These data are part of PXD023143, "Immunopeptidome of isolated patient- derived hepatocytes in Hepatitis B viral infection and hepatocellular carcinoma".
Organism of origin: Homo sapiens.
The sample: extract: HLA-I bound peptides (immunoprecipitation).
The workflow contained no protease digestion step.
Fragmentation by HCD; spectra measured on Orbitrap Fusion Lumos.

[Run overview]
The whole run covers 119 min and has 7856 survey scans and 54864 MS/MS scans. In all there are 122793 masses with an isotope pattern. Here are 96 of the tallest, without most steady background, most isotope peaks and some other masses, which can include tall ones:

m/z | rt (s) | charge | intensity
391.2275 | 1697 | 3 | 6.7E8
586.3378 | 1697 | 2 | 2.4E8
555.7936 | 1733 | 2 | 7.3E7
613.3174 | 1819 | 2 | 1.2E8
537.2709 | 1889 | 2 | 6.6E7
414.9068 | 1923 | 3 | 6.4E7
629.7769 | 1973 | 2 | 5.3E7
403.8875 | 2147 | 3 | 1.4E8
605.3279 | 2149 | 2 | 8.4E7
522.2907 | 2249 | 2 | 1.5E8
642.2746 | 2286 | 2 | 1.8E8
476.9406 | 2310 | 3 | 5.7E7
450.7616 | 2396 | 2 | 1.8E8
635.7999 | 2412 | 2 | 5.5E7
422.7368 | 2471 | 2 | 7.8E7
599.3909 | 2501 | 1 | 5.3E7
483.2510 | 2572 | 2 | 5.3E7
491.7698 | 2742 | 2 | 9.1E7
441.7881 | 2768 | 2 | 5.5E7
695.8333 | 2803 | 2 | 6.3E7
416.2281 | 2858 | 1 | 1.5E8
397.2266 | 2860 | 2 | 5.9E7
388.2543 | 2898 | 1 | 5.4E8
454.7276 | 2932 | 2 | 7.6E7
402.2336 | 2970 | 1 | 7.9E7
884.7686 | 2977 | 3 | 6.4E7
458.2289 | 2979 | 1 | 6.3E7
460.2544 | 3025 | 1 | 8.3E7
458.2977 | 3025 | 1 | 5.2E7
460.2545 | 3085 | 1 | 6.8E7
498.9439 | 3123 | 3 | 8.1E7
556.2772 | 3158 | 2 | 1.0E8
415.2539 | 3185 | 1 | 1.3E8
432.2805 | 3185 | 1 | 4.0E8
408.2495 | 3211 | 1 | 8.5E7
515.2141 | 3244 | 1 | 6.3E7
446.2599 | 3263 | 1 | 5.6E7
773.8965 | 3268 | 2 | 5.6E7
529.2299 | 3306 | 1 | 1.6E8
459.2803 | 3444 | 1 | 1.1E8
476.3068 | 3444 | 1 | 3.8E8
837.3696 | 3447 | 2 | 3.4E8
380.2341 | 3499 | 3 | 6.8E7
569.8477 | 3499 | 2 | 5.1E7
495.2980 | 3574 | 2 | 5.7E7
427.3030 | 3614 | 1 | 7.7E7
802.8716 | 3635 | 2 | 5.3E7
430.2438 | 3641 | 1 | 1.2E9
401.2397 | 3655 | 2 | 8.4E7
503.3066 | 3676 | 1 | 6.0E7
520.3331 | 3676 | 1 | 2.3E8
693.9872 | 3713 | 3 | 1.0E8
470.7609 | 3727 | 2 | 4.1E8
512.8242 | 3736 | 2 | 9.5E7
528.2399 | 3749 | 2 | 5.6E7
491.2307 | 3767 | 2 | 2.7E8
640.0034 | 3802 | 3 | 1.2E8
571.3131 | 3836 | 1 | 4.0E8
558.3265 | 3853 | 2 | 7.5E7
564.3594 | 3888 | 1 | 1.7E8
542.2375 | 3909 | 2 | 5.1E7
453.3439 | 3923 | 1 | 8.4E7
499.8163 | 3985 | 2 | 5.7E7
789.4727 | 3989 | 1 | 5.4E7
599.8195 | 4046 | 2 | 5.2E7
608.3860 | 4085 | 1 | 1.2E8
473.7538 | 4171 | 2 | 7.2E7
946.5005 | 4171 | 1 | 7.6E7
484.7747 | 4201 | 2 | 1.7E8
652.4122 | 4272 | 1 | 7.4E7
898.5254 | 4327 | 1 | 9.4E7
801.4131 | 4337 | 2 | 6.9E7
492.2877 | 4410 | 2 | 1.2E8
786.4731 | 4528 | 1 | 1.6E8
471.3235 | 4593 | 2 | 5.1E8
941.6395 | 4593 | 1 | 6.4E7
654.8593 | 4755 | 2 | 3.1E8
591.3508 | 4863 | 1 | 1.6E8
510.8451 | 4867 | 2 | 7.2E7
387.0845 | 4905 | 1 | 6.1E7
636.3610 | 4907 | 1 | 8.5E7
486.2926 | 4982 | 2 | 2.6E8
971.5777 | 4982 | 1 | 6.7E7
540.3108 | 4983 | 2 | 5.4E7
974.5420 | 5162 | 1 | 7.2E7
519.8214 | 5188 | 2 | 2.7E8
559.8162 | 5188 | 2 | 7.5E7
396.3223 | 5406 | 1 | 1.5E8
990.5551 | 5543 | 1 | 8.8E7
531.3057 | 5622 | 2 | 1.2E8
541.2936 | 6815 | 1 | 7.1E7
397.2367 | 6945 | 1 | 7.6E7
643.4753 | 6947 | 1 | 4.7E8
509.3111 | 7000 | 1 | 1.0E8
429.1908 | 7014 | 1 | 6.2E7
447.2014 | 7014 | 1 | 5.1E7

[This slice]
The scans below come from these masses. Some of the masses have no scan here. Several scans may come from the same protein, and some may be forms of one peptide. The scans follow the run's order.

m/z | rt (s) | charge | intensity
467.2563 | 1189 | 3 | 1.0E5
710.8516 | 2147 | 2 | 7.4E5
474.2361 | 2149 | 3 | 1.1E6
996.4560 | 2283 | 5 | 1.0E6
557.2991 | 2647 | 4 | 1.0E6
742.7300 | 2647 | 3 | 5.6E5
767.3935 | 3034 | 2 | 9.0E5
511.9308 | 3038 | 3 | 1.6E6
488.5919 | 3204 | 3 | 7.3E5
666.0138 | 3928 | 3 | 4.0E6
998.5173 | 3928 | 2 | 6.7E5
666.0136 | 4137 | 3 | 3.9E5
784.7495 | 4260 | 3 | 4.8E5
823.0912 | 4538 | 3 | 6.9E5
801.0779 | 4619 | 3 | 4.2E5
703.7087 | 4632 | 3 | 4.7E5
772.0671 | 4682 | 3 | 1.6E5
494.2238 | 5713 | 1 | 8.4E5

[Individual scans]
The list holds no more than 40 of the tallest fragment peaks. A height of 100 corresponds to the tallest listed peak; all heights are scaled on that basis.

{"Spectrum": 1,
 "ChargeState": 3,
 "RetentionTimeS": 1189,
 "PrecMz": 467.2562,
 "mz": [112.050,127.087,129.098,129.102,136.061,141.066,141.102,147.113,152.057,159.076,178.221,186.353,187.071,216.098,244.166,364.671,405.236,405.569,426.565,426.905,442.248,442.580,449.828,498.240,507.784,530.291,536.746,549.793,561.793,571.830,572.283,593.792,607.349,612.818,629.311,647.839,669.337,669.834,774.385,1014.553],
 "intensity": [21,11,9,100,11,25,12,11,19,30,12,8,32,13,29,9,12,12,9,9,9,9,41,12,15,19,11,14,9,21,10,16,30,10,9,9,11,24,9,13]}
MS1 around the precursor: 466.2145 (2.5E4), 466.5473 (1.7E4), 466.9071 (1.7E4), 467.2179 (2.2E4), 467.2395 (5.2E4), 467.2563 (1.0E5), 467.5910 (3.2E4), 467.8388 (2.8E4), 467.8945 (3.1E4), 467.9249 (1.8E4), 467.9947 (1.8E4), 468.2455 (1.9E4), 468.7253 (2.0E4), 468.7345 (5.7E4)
Potential peptides:
  GEAKKLNESQAPK	99%
Protein: Immunoglobulin G-binding protein A (spa, P38507, Staphylococcus aureus), a common contaminant
Peaks accounted for: 129.102 = y(1)-H2O+; 147.113 = y(1)+; 159.076 = a(2)+; 187.071 = b(2)+; 244.166 = y(2)+; 405.236 = y(11)+++; 405.569 = y(11)+++ M+1; 507.784 = y(9)++; 530.291 = y(5)+; 571.830 = y(10)++; 607.349 = y(11)++; 1014.553 = y(9)+

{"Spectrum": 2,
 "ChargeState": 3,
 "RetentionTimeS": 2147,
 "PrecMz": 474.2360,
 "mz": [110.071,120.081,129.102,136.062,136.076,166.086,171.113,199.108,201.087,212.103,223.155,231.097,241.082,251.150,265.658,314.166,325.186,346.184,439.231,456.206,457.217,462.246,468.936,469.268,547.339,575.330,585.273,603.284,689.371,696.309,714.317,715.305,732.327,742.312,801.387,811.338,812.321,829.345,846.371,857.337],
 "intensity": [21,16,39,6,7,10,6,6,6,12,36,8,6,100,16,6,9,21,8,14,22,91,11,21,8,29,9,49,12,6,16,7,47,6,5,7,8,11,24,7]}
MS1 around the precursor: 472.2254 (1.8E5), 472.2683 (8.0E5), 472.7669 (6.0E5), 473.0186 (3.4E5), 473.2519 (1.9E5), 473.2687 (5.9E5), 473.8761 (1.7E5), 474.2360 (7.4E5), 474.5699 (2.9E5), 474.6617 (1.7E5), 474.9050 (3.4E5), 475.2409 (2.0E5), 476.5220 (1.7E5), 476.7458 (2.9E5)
Potential peptides:
  HLPNLNEEQRNG	99%
Protein: Immunoglobulin G-binding protein A (spa, P38507, Staphylococcus aureus), a common contaminant
Peaks accounted for: 110.071 = imm. H; 212.103 = internal PN; 223.155 = a(2)+; 251.150 = b(2)+; 325.186 = internal LPN; 346.184 = y(3)+; 439.231 = internal PNLN; 457.217 = y(4)-NH3+; 462.246 = b(4)+; 547.339 = a(5)+; 575.330 = b(5)+; 585.273 = y(5)-H2O+; 603.284 = y(5)+; 689.371 = b(6)+; 714.317 = y(6)-H2O+; 715.305 = y(6)-NH3+; 732.327 = y(6)+; 801.387 = b(7)-NH3+; 829.345 = y(7)-NH3+; 846.371 = y(7)+

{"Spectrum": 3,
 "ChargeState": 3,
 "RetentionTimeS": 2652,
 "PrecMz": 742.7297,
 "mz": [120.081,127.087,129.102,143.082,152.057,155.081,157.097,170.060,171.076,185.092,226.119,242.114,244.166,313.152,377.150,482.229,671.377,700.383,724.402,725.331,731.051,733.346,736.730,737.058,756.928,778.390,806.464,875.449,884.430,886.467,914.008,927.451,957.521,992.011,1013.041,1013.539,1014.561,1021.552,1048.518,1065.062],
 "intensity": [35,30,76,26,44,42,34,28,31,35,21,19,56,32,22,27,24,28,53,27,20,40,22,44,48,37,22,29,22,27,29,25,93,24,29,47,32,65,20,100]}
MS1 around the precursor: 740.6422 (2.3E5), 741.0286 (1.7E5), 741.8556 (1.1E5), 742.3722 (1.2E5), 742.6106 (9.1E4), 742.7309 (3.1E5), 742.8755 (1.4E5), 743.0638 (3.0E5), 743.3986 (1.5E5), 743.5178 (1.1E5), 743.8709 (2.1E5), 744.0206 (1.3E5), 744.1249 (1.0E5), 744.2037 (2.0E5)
Potential peptides:
  PSQSTNVLGEAKKLNESQAPK	99%
Protein: Immunoglobulin G-binding protein A (spa, P38507, Staphylococcus aureus), a common contaminant
Peaks accounted for: 129.102 = y(1)-H2O+; 157.097 = a(2)+; 185.092 = b(2)+; 244.166 = y(2)+; 313.152 = b(3)+; 700.383 = y(13)++; 736.730 = p-H2O+++; 737.058 = p-NH3+++; 756.928 = y(14)++; 806.464 = y(15)++; 886.467 = y(8)+; 914.008 = y(17)++; 957.521 = y(18)++; 992.011 = b(19)++; 1013.041 = y(19)-NH3++; 1013.539 = y(19)-NH3++ M+1; 1014.561 = y(9)+; 1021.552 = y(19)++; 1065.062 = y(20)++

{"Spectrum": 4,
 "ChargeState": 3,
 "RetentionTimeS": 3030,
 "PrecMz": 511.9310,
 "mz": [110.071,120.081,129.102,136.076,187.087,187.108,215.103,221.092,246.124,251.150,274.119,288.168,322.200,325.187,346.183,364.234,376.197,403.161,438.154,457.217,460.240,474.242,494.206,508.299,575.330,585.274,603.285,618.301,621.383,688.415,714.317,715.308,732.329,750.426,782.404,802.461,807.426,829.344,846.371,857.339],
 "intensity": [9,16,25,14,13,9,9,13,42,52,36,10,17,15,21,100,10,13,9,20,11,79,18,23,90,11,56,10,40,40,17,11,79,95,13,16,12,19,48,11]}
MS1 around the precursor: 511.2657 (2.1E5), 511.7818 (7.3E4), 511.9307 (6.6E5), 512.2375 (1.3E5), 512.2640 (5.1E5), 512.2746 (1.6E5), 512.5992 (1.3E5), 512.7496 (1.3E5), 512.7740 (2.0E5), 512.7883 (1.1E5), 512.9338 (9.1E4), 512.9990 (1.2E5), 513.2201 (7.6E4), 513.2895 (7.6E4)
Against scan 2, the neutral mass is about 113.09 Da heavier. Shared peaks include scan 2's y(3)+, y(5)+, y(6)+ and y(7)+. Moved by the same mass: that scan's b(2)+ to 364.234 (b(3)+ here), b(4)+ to 575.330 (b(5)+ here), b(5)+ to 688.415 (b(6)+ here), b(6)+ to 802.461 (b(7)+ here).
Potential peptides:
  LHLPNLNEEQRNG	99%
Protein: Immunoglobulin G-binding protein A (spa, P38507, Staphylococcus aureus), a common contaminant
Peaks accounted for: 110.071 = imm. H; 251.150 = b(2)+; 288.168 = b(5)++; 325.187 = internal LPN; 346.183 = y(3)+; 364.234 = b(3)+; 457.217 = y(4)-NH3+; 474.242 = y(4)+; 575.330 = b(5)+; 585.274 = y(5)-H2O+; 603.285 = y(5)+; 688.415 = b(6)+; 714.317 = y(6)-H2O+; 732.329 = y(6)+; 802.461 = b(7)+; 829.344 = y(7)-NH3+; 846.371 = y(7)+

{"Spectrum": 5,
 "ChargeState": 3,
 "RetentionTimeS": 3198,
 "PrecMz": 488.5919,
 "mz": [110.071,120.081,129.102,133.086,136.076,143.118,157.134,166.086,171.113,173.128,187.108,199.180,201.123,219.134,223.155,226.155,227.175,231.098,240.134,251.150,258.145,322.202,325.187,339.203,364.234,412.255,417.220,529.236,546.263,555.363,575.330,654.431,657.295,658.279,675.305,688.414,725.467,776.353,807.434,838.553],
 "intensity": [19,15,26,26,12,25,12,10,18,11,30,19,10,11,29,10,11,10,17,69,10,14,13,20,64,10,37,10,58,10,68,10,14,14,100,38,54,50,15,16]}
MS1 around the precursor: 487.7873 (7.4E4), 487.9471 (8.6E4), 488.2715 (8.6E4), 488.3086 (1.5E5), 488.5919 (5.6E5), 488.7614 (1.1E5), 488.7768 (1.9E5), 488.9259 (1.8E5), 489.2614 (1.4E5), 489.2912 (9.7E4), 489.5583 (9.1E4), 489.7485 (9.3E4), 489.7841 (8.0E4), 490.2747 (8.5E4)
Potential peptides:
  LHLPNLTEEQRN	99%
Protein: Immunoglobulin G-binding protein A (spa, P38507, Staphylococcus aureus), a common contaminant
Peaks accounted for: 110.071 = imm. H; 223.155 = a(2)+; 231.098 = internal TE; 251.150 = b(2)+; 325.187 = internal LPN; 364.234 = b(3)+; 417.220 = y(3)+; 529.236 = y(4)-NH3+; 546.263 = y(4)+; 575.330 = b(5)+; 657.295 = y(5)-H2O+; 658.279 = y(5)-NH3+; 675.305 = y(5)+; 688.414 = b(6)+; 776.353 = y(6)+
Likely interfering peptide: HLAVVAPRL/2 at m/z 488.31, with 555.363 = y(5)+; 654.431 = y(6)+; 725.467 = y(7)+; 838.553 = y(8)+

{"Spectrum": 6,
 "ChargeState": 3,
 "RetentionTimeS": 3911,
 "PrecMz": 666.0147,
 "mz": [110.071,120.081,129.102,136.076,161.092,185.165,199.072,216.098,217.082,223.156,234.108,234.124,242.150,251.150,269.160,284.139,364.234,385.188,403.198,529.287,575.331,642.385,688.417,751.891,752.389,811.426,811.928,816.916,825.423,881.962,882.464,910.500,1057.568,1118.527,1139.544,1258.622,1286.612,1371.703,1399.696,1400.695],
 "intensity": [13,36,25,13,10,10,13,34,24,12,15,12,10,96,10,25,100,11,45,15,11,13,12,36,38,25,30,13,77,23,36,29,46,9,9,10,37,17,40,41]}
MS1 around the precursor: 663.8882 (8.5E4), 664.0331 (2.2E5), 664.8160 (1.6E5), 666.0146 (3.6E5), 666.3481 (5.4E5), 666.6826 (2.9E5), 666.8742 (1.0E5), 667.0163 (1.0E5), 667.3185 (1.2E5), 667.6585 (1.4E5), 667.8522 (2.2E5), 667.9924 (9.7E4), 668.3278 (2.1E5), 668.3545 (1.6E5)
Against scan 5, the neutral mass is about 532.27 Da heavier. Recurring here: that scan's b(2)+, b(3)+, b(5)+ and b(6)+.
Potential peptides:
  LHLPNLTEEQRNGFIQS	90%
Protein: Immunoglobulin G-binding protein A (spa, P38507, Staphylococcus aureus), a common contaminant
Peaks accounted for: 110.071 = imm. H; 120.081 = imm. F; 216.098 = y(2)-H2O+; 217.082 = y(2)-NH3+; 223.156 = a(2)+; 234.108 = y(2)+; 242.150 = internal IQ; 251.150 = b(2)+; 364.234 = b(3)+; 575.331 = b(5)+; 688.417 = b(6)+; 751.891 = b(13)++; 752.389 = b(13)++ M+1; 825.423 = b(14)++; 881.962 = b(15)++; 882.464 = b(15)++ M+1

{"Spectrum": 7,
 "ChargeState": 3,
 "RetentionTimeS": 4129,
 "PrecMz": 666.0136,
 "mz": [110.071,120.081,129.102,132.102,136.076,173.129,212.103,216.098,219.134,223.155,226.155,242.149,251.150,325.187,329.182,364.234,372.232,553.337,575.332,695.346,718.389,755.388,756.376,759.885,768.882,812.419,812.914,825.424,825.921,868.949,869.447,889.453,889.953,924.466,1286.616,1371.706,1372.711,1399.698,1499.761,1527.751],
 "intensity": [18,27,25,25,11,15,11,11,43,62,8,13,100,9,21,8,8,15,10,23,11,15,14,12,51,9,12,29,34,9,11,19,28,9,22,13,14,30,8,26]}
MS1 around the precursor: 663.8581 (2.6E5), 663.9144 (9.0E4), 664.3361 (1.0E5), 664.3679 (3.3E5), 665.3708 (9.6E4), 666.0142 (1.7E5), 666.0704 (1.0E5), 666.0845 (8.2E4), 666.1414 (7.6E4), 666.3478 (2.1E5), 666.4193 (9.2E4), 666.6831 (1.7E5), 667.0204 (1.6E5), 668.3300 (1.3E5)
Potential peptides:
  HLPNLTEEQRNGFIQSL	90%
Protein: Immunoglobulin G-binding protein A (spa, P38507, Staphylococcus aureus), a common contaminant
Peaks accounted for: 110.071 = imm. H; 120.081 = imm. F; 132.102 = y(1)+; 212.103 = internal PN; 216.098 = internal QS; 219.134 = y(2)+; 223.155 = a(2)+; 242.149 = internal IQ; 251.150 = b(2)+; 325.187 = internal LPN; 329.182 = y(3)-H2O+; 575.332 = b(5)+; 695.346 = b(12)++; 768.882 = b(13)++; 825.424 = b(14)++; 825.921 = b(14)++ M+1; 889.453 = b(15)++; 889.953 = b(15)++ M+1

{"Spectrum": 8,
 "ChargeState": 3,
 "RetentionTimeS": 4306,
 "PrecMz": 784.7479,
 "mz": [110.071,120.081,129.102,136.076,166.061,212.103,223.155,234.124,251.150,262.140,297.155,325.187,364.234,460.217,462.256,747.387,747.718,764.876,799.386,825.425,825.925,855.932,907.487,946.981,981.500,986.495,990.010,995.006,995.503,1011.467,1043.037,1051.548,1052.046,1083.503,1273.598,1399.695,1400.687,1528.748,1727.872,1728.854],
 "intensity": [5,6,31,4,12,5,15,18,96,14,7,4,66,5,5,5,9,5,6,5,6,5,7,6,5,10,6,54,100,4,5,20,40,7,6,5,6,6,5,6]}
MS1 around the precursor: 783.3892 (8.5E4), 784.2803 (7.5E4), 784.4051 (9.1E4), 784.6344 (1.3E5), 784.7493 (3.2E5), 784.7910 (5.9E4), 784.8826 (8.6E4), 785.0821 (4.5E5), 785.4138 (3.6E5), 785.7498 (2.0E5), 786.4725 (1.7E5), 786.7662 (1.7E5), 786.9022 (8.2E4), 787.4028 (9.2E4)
Compared with scan 6, this peptide measures about 356.20 Da heavier. Shared peaks include scan 6's b(2)+, b(3)+ and b(14)++.
Potential peptides:
  LHLPNLTEEQRNGFIQSLKD	90%
Protein: Immunoglobulin G-binding protein A (spa, P38507, Staphylococcus aureus), a common contaminant
Peaks accounted for: 110.071 = imm. H; 120.081 = imm. F; 212.103 = internal PN; 223.155 = a(2)+; 251.150 = b(2)+; 262.140 = y(2)+; 325.187 = internal LPN; 364.234 = b(3)+; 462.256 = y(4)+; 825.425 = b(14)++; 825.925 = b(14)++ M+1; 907.487 = y(8)+; 986.495 = y(17)-NH3++; 995.006 = y(17)++; 995.503 = y(17)++ M+1; 1043.037 = y(18)-NH3++; 1051.548 = y(18)++; 1052.046 = y(18)++ M+1

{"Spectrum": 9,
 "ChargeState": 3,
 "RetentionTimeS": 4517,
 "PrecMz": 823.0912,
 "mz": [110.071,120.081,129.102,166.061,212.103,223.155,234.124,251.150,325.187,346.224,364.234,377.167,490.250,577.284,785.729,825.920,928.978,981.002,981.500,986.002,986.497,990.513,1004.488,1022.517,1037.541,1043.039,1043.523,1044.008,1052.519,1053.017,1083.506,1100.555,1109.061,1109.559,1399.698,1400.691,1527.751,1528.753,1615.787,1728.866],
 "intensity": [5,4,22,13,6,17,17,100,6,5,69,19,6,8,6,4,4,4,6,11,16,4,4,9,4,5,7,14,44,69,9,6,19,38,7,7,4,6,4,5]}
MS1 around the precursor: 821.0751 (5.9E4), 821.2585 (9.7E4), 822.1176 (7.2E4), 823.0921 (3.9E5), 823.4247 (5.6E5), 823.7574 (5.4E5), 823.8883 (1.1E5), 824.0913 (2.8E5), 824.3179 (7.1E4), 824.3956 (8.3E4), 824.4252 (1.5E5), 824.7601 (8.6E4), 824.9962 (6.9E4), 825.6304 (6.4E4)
Against scan 8, the neutral mass is about 115.03 Da heavier. Recurring here: scan 8's b(2)+ and b(3)+. Moved by the same mass, divided by the ion's charge: scan 8's y(2)+ to 377.167 (y(3)+ here), y(4)+ to 577.284 (y(5)+ here), y(8)+ to 1022.517 (y(9)+ here), y(17)++ to 1052.519 (y(18)++ here), y(18)++ to 1109.061 (y(19)++ here).
Potential peptides:
  LHLPNLTEEQRNGFIQSLKDD	90%
Protein: Immunoglobulin G-binding protein A (spa, P38507, Staphylococcus aureus), a common contaminant
Peaks accounted for: 110.071 = imm. H; 120.081 = imm. F; 212.103 = internal PN; 223.155 = a(2)+; 251.150 = b(2)+; 325.187 = internal LPN; 346.224 = b(3)-H2O+; 364.234 = b(3)+; 377.167 = y(3)+; 490.250 = y(4)+; 577.284 = y(5)+; 981.002 = b(17)-NH3++; 981.500 = b(17)-NH3++ M+1; 1022.517 = y(9)+; 1037.541 = b(18)-NH3++; 1043.523 = y(18)-H2O++; 1044.008 = y(18)-NH3++; 1052.519 = y(18)++; 1053.017 = y(18)++ M+1; 1100.555 = y(19)-NH3++; 1109.061 = y(19)++; 1109.559 = y(19)++ M+1

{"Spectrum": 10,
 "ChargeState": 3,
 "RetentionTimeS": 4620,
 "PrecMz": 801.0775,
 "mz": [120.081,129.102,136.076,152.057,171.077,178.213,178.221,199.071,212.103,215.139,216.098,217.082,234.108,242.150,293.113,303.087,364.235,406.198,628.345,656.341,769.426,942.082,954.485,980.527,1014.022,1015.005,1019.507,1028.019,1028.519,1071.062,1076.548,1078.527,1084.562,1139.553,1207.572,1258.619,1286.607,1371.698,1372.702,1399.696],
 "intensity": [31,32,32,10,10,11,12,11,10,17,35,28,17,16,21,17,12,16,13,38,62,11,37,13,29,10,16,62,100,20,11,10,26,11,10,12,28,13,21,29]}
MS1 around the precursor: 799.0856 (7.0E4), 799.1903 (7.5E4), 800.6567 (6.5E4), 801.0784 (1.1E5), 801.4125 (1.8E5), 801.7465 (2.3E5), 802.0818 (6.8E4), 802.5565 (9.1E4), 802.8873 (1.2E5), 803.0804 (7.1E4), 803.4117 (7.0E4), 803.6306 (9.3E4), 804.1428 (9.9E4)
Against scan 6, this peptide measures about 405.19 Da heavier. Shared peaks include scan 6's y(2)+. Shifted by that mass, divided by the ion's charge: scan 6's b(2)+ to 656.341 (b(5)+ here), b(3)+ to 769.426 (b(6)+ here), b(5)+ to 980.527 (b(8)+ here), b(13)++ to 954.485 (b(16)++ here), b(14)++ to 1028.019 (b(17)++ here).
Potential peptides:
  YEILHLPNLTEEQRNGFIQS	99%
Protein: Immunoglobulin G-binding protein A (spa, P38507, Staphylococcus aureus), a common contaminant
Peaks accounted for: 120.081 = imm. F; 136.076 = imm. Y; 212.103 = internal PN; 215.139 = internal LT; 216.098 = y(2)-H2O+; 217.082 = y(2)-NH3+; 234.108 = y(2)+; 242.150 = internal IQ; 293.113 = b(2)+; 364.235 = internal ILH; 406.198 = b(3)+; 628.345 = a(5)+; 656.341 = b(5)+; 769.426 = b(6)+; 954.485 = b(16)++; 980.527 = b(8)+; 1019.507 = b(17)-NH3++; 1028.019 = b(17)++; 1028.519 = b(17)++ M+1; 1078.527 = y(9)+; 1084.562 = b(18)++; 1207.572 = y(10)+

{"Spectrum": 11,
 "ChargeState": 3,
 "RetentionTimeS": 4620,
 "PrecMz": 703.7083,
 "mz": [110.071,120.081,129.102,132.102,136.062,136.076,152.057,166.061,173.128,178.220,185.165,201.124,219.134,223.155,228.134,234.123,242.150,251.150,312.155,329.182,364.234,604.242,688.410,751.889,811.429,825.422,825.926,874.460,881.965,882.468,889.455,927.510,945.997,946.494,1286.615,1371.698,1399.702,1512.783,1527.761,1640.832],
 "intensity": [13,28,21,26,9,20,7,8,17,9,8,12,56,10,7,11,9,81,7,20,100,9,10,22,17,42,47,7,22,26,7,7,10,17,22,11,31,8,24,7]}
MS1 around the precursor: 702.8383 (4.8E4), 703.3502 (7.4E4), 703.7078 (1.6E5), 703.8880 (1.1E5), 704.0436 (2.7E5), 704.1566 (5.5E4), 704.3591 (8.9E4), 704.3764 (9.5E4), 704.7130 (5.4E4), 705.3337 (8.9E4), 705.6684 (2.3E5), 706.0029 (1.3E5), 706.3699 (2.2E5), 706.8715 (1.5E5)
Relative to scan 6, the neutral mass is about 113.08 Da heavier. Shared peaks include that scan's b(2)+, b(3)+, b(6)+, b(13)++, b(14)++ and b(15)++.
Potential peptides:
  LHLPNLTEEQRNGFIQSL	90%
Protein: Immunoglobulin G-binding protein A (spa, P38507, Staphylococcus aureus), a common contaminant
Peaks accounted for: 110.071 = imm. H; 120.081 = imm. F; 132.102 = y(1)+; 201.124 = y(2)-H2O+; 219.134 = y(2)+; 223.155 = a(2)+; 228.134 = internal NL; 242.150 = internal IQ; 251.150 = b(2)+; 329.182 = y(3)-H2O+; 364.234 = b(3)+; 688.410 = b(6)+; 751.889 = b(13)++; 825.422 = b(14)++; 825.926 = b(14)++ M+1; 881.965 = b(15)++; 882.468 = b(15)++ M+1; 945.997 = b(16)++; 946.494 = b(16)++ M+1

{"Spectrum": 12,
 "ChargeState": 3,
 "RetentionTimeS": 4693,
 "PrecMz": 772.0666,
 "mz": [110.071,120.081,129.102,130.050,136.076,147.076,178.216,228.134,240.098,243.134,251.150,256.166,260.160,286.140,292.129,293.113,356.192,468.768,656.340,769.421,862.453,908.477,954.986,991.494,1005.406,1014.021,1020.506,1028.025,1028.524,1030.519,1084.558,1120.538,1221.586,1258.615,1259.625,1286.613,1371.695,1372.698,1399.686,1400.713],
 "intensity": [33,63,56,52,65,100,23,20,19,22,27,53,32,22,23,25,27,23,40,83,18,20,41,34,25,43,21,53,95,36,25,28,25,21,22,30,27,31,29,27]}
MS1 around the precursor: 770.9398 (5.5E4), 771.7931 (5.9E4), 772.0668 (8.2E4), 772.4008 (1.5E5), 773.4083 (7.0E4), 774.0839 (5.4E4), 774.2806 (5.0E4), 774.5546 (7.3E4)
Compared with scan 10, this peptide measures about 87.03 Da lighter. Recurring here: that scan's b(2)+, b(5)+, b(6)+, b(17)++ and b(18)++. Shifted by that mass: that scan's y(2)+ to 147.076 (y(1)+ here), y(9)+ to 991.494 (y(8)+ here), y(10)+ to 1120.538 (y(9)+ here).
Potential peptides:
  YEILHLPNLTEEQRNGFIQ	99%
Protein: Immunoglobulin G-binding protein A (spa, P38507, Staphylococcus aureus), a common contaminant
Peaks accounted for: 110.071 = imm. H; 120.081 = imm. F; 130.050 = y(1)-NH3+; 136.076 = imm. Y; 147.076 = y(1)+; 228.134 = internal NL; 243.134 = y(2)-NH3+; 251.150 = internal LH; 260.160 = y(2)+; 293.113 = b(2)+; 656.340 = b(5)+; 769.421 = b(6)+; 862.453 = y(7)+; 991.494 = y(8)+; 1028.025 = b(17)++; 1028.524 = b(17)++ M+1; 1084.558 = b(18)++; 1120.538 = y(9)+; 1221.586 = y(10)+

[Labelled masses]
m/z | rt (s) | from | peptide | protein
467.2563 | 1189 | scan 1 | GEAKKLNESQAPK | spa of Staphylococcus aureus, a contaminant
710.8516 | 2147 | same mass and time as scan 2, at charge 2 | HLPNLNEEQRNG | spa of Staphylococcus aureus, a contaminant
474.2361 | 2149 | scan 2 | HLPNLNEEQRNG | spa of Staphylococcus aureus, a contaminant
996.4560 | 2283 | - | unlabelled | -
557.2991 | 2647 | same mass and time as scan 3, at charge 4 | PSQSTNVLGEAKKLNESQAPK | spa of Staphylococcus aureus, a contaminant
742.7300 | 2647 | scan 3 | PSQSTNVLGEAKKLNESQAPK | spa of Staphylococcus aureus, a contaminant
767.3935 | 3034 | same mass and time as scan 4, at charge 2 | LHLPNLNEEQRNG | spa of Staphylococcus aureus, a contaminant
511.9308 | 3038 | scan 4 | LHLPNLNEEQRNG | spa of Staphylococcus aureus, a contaminant
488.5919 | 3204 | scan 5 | LHLPNLTEEQRN | spa of Staphylococcus aureus, a contaminant
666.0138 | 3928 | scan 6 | LHLPNLTEEQRNGFIQS | spa of Staphylococcus aureus, a contaminant
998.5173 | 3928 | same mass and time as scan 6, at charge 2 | LHLPNLTEEQRNGFIQS | spa of Staphylococcus aureus, a contaminant
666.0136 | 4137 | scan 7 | HLPNLTEEQRNGFIQSL | spa of Staphylococcus aureus, a contaminant
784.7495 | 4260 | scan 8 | LHLPNLTEEQRNGFIQSLKD | spa of Staphylococcus aureus, a contaminant
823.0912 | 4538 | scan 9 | LHLPNLTEEQRNGFIQSLKDD | spa of Staphylococcus aureus, a contaminant
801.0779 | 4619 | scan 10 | YEILHLPNLTEEQRNGFIQS | spa of Staphylococcus aureus, a contaminant
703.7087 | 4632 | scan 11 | LHLPNLTEEQRNGFIQSL | spa of Staphylococcus aureus, a contaminant
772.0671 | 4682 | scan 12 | YEILHLPNLTEEQRNGFIQ | spa of Staphylococcus aureus, a contaminant
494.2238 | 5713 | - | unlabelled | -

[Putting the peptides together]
- Scans 1, 2, 3, 4, 5, 6, 7, 8, 9, 10, 11 and 12: 12 peptides of Immunoglobulin G-binding protein A (spa, P38507, Staphylococcus aureus), a common contaminant. These scans cover residues 133-153, 228-240 and 283-306 of its 508 residues.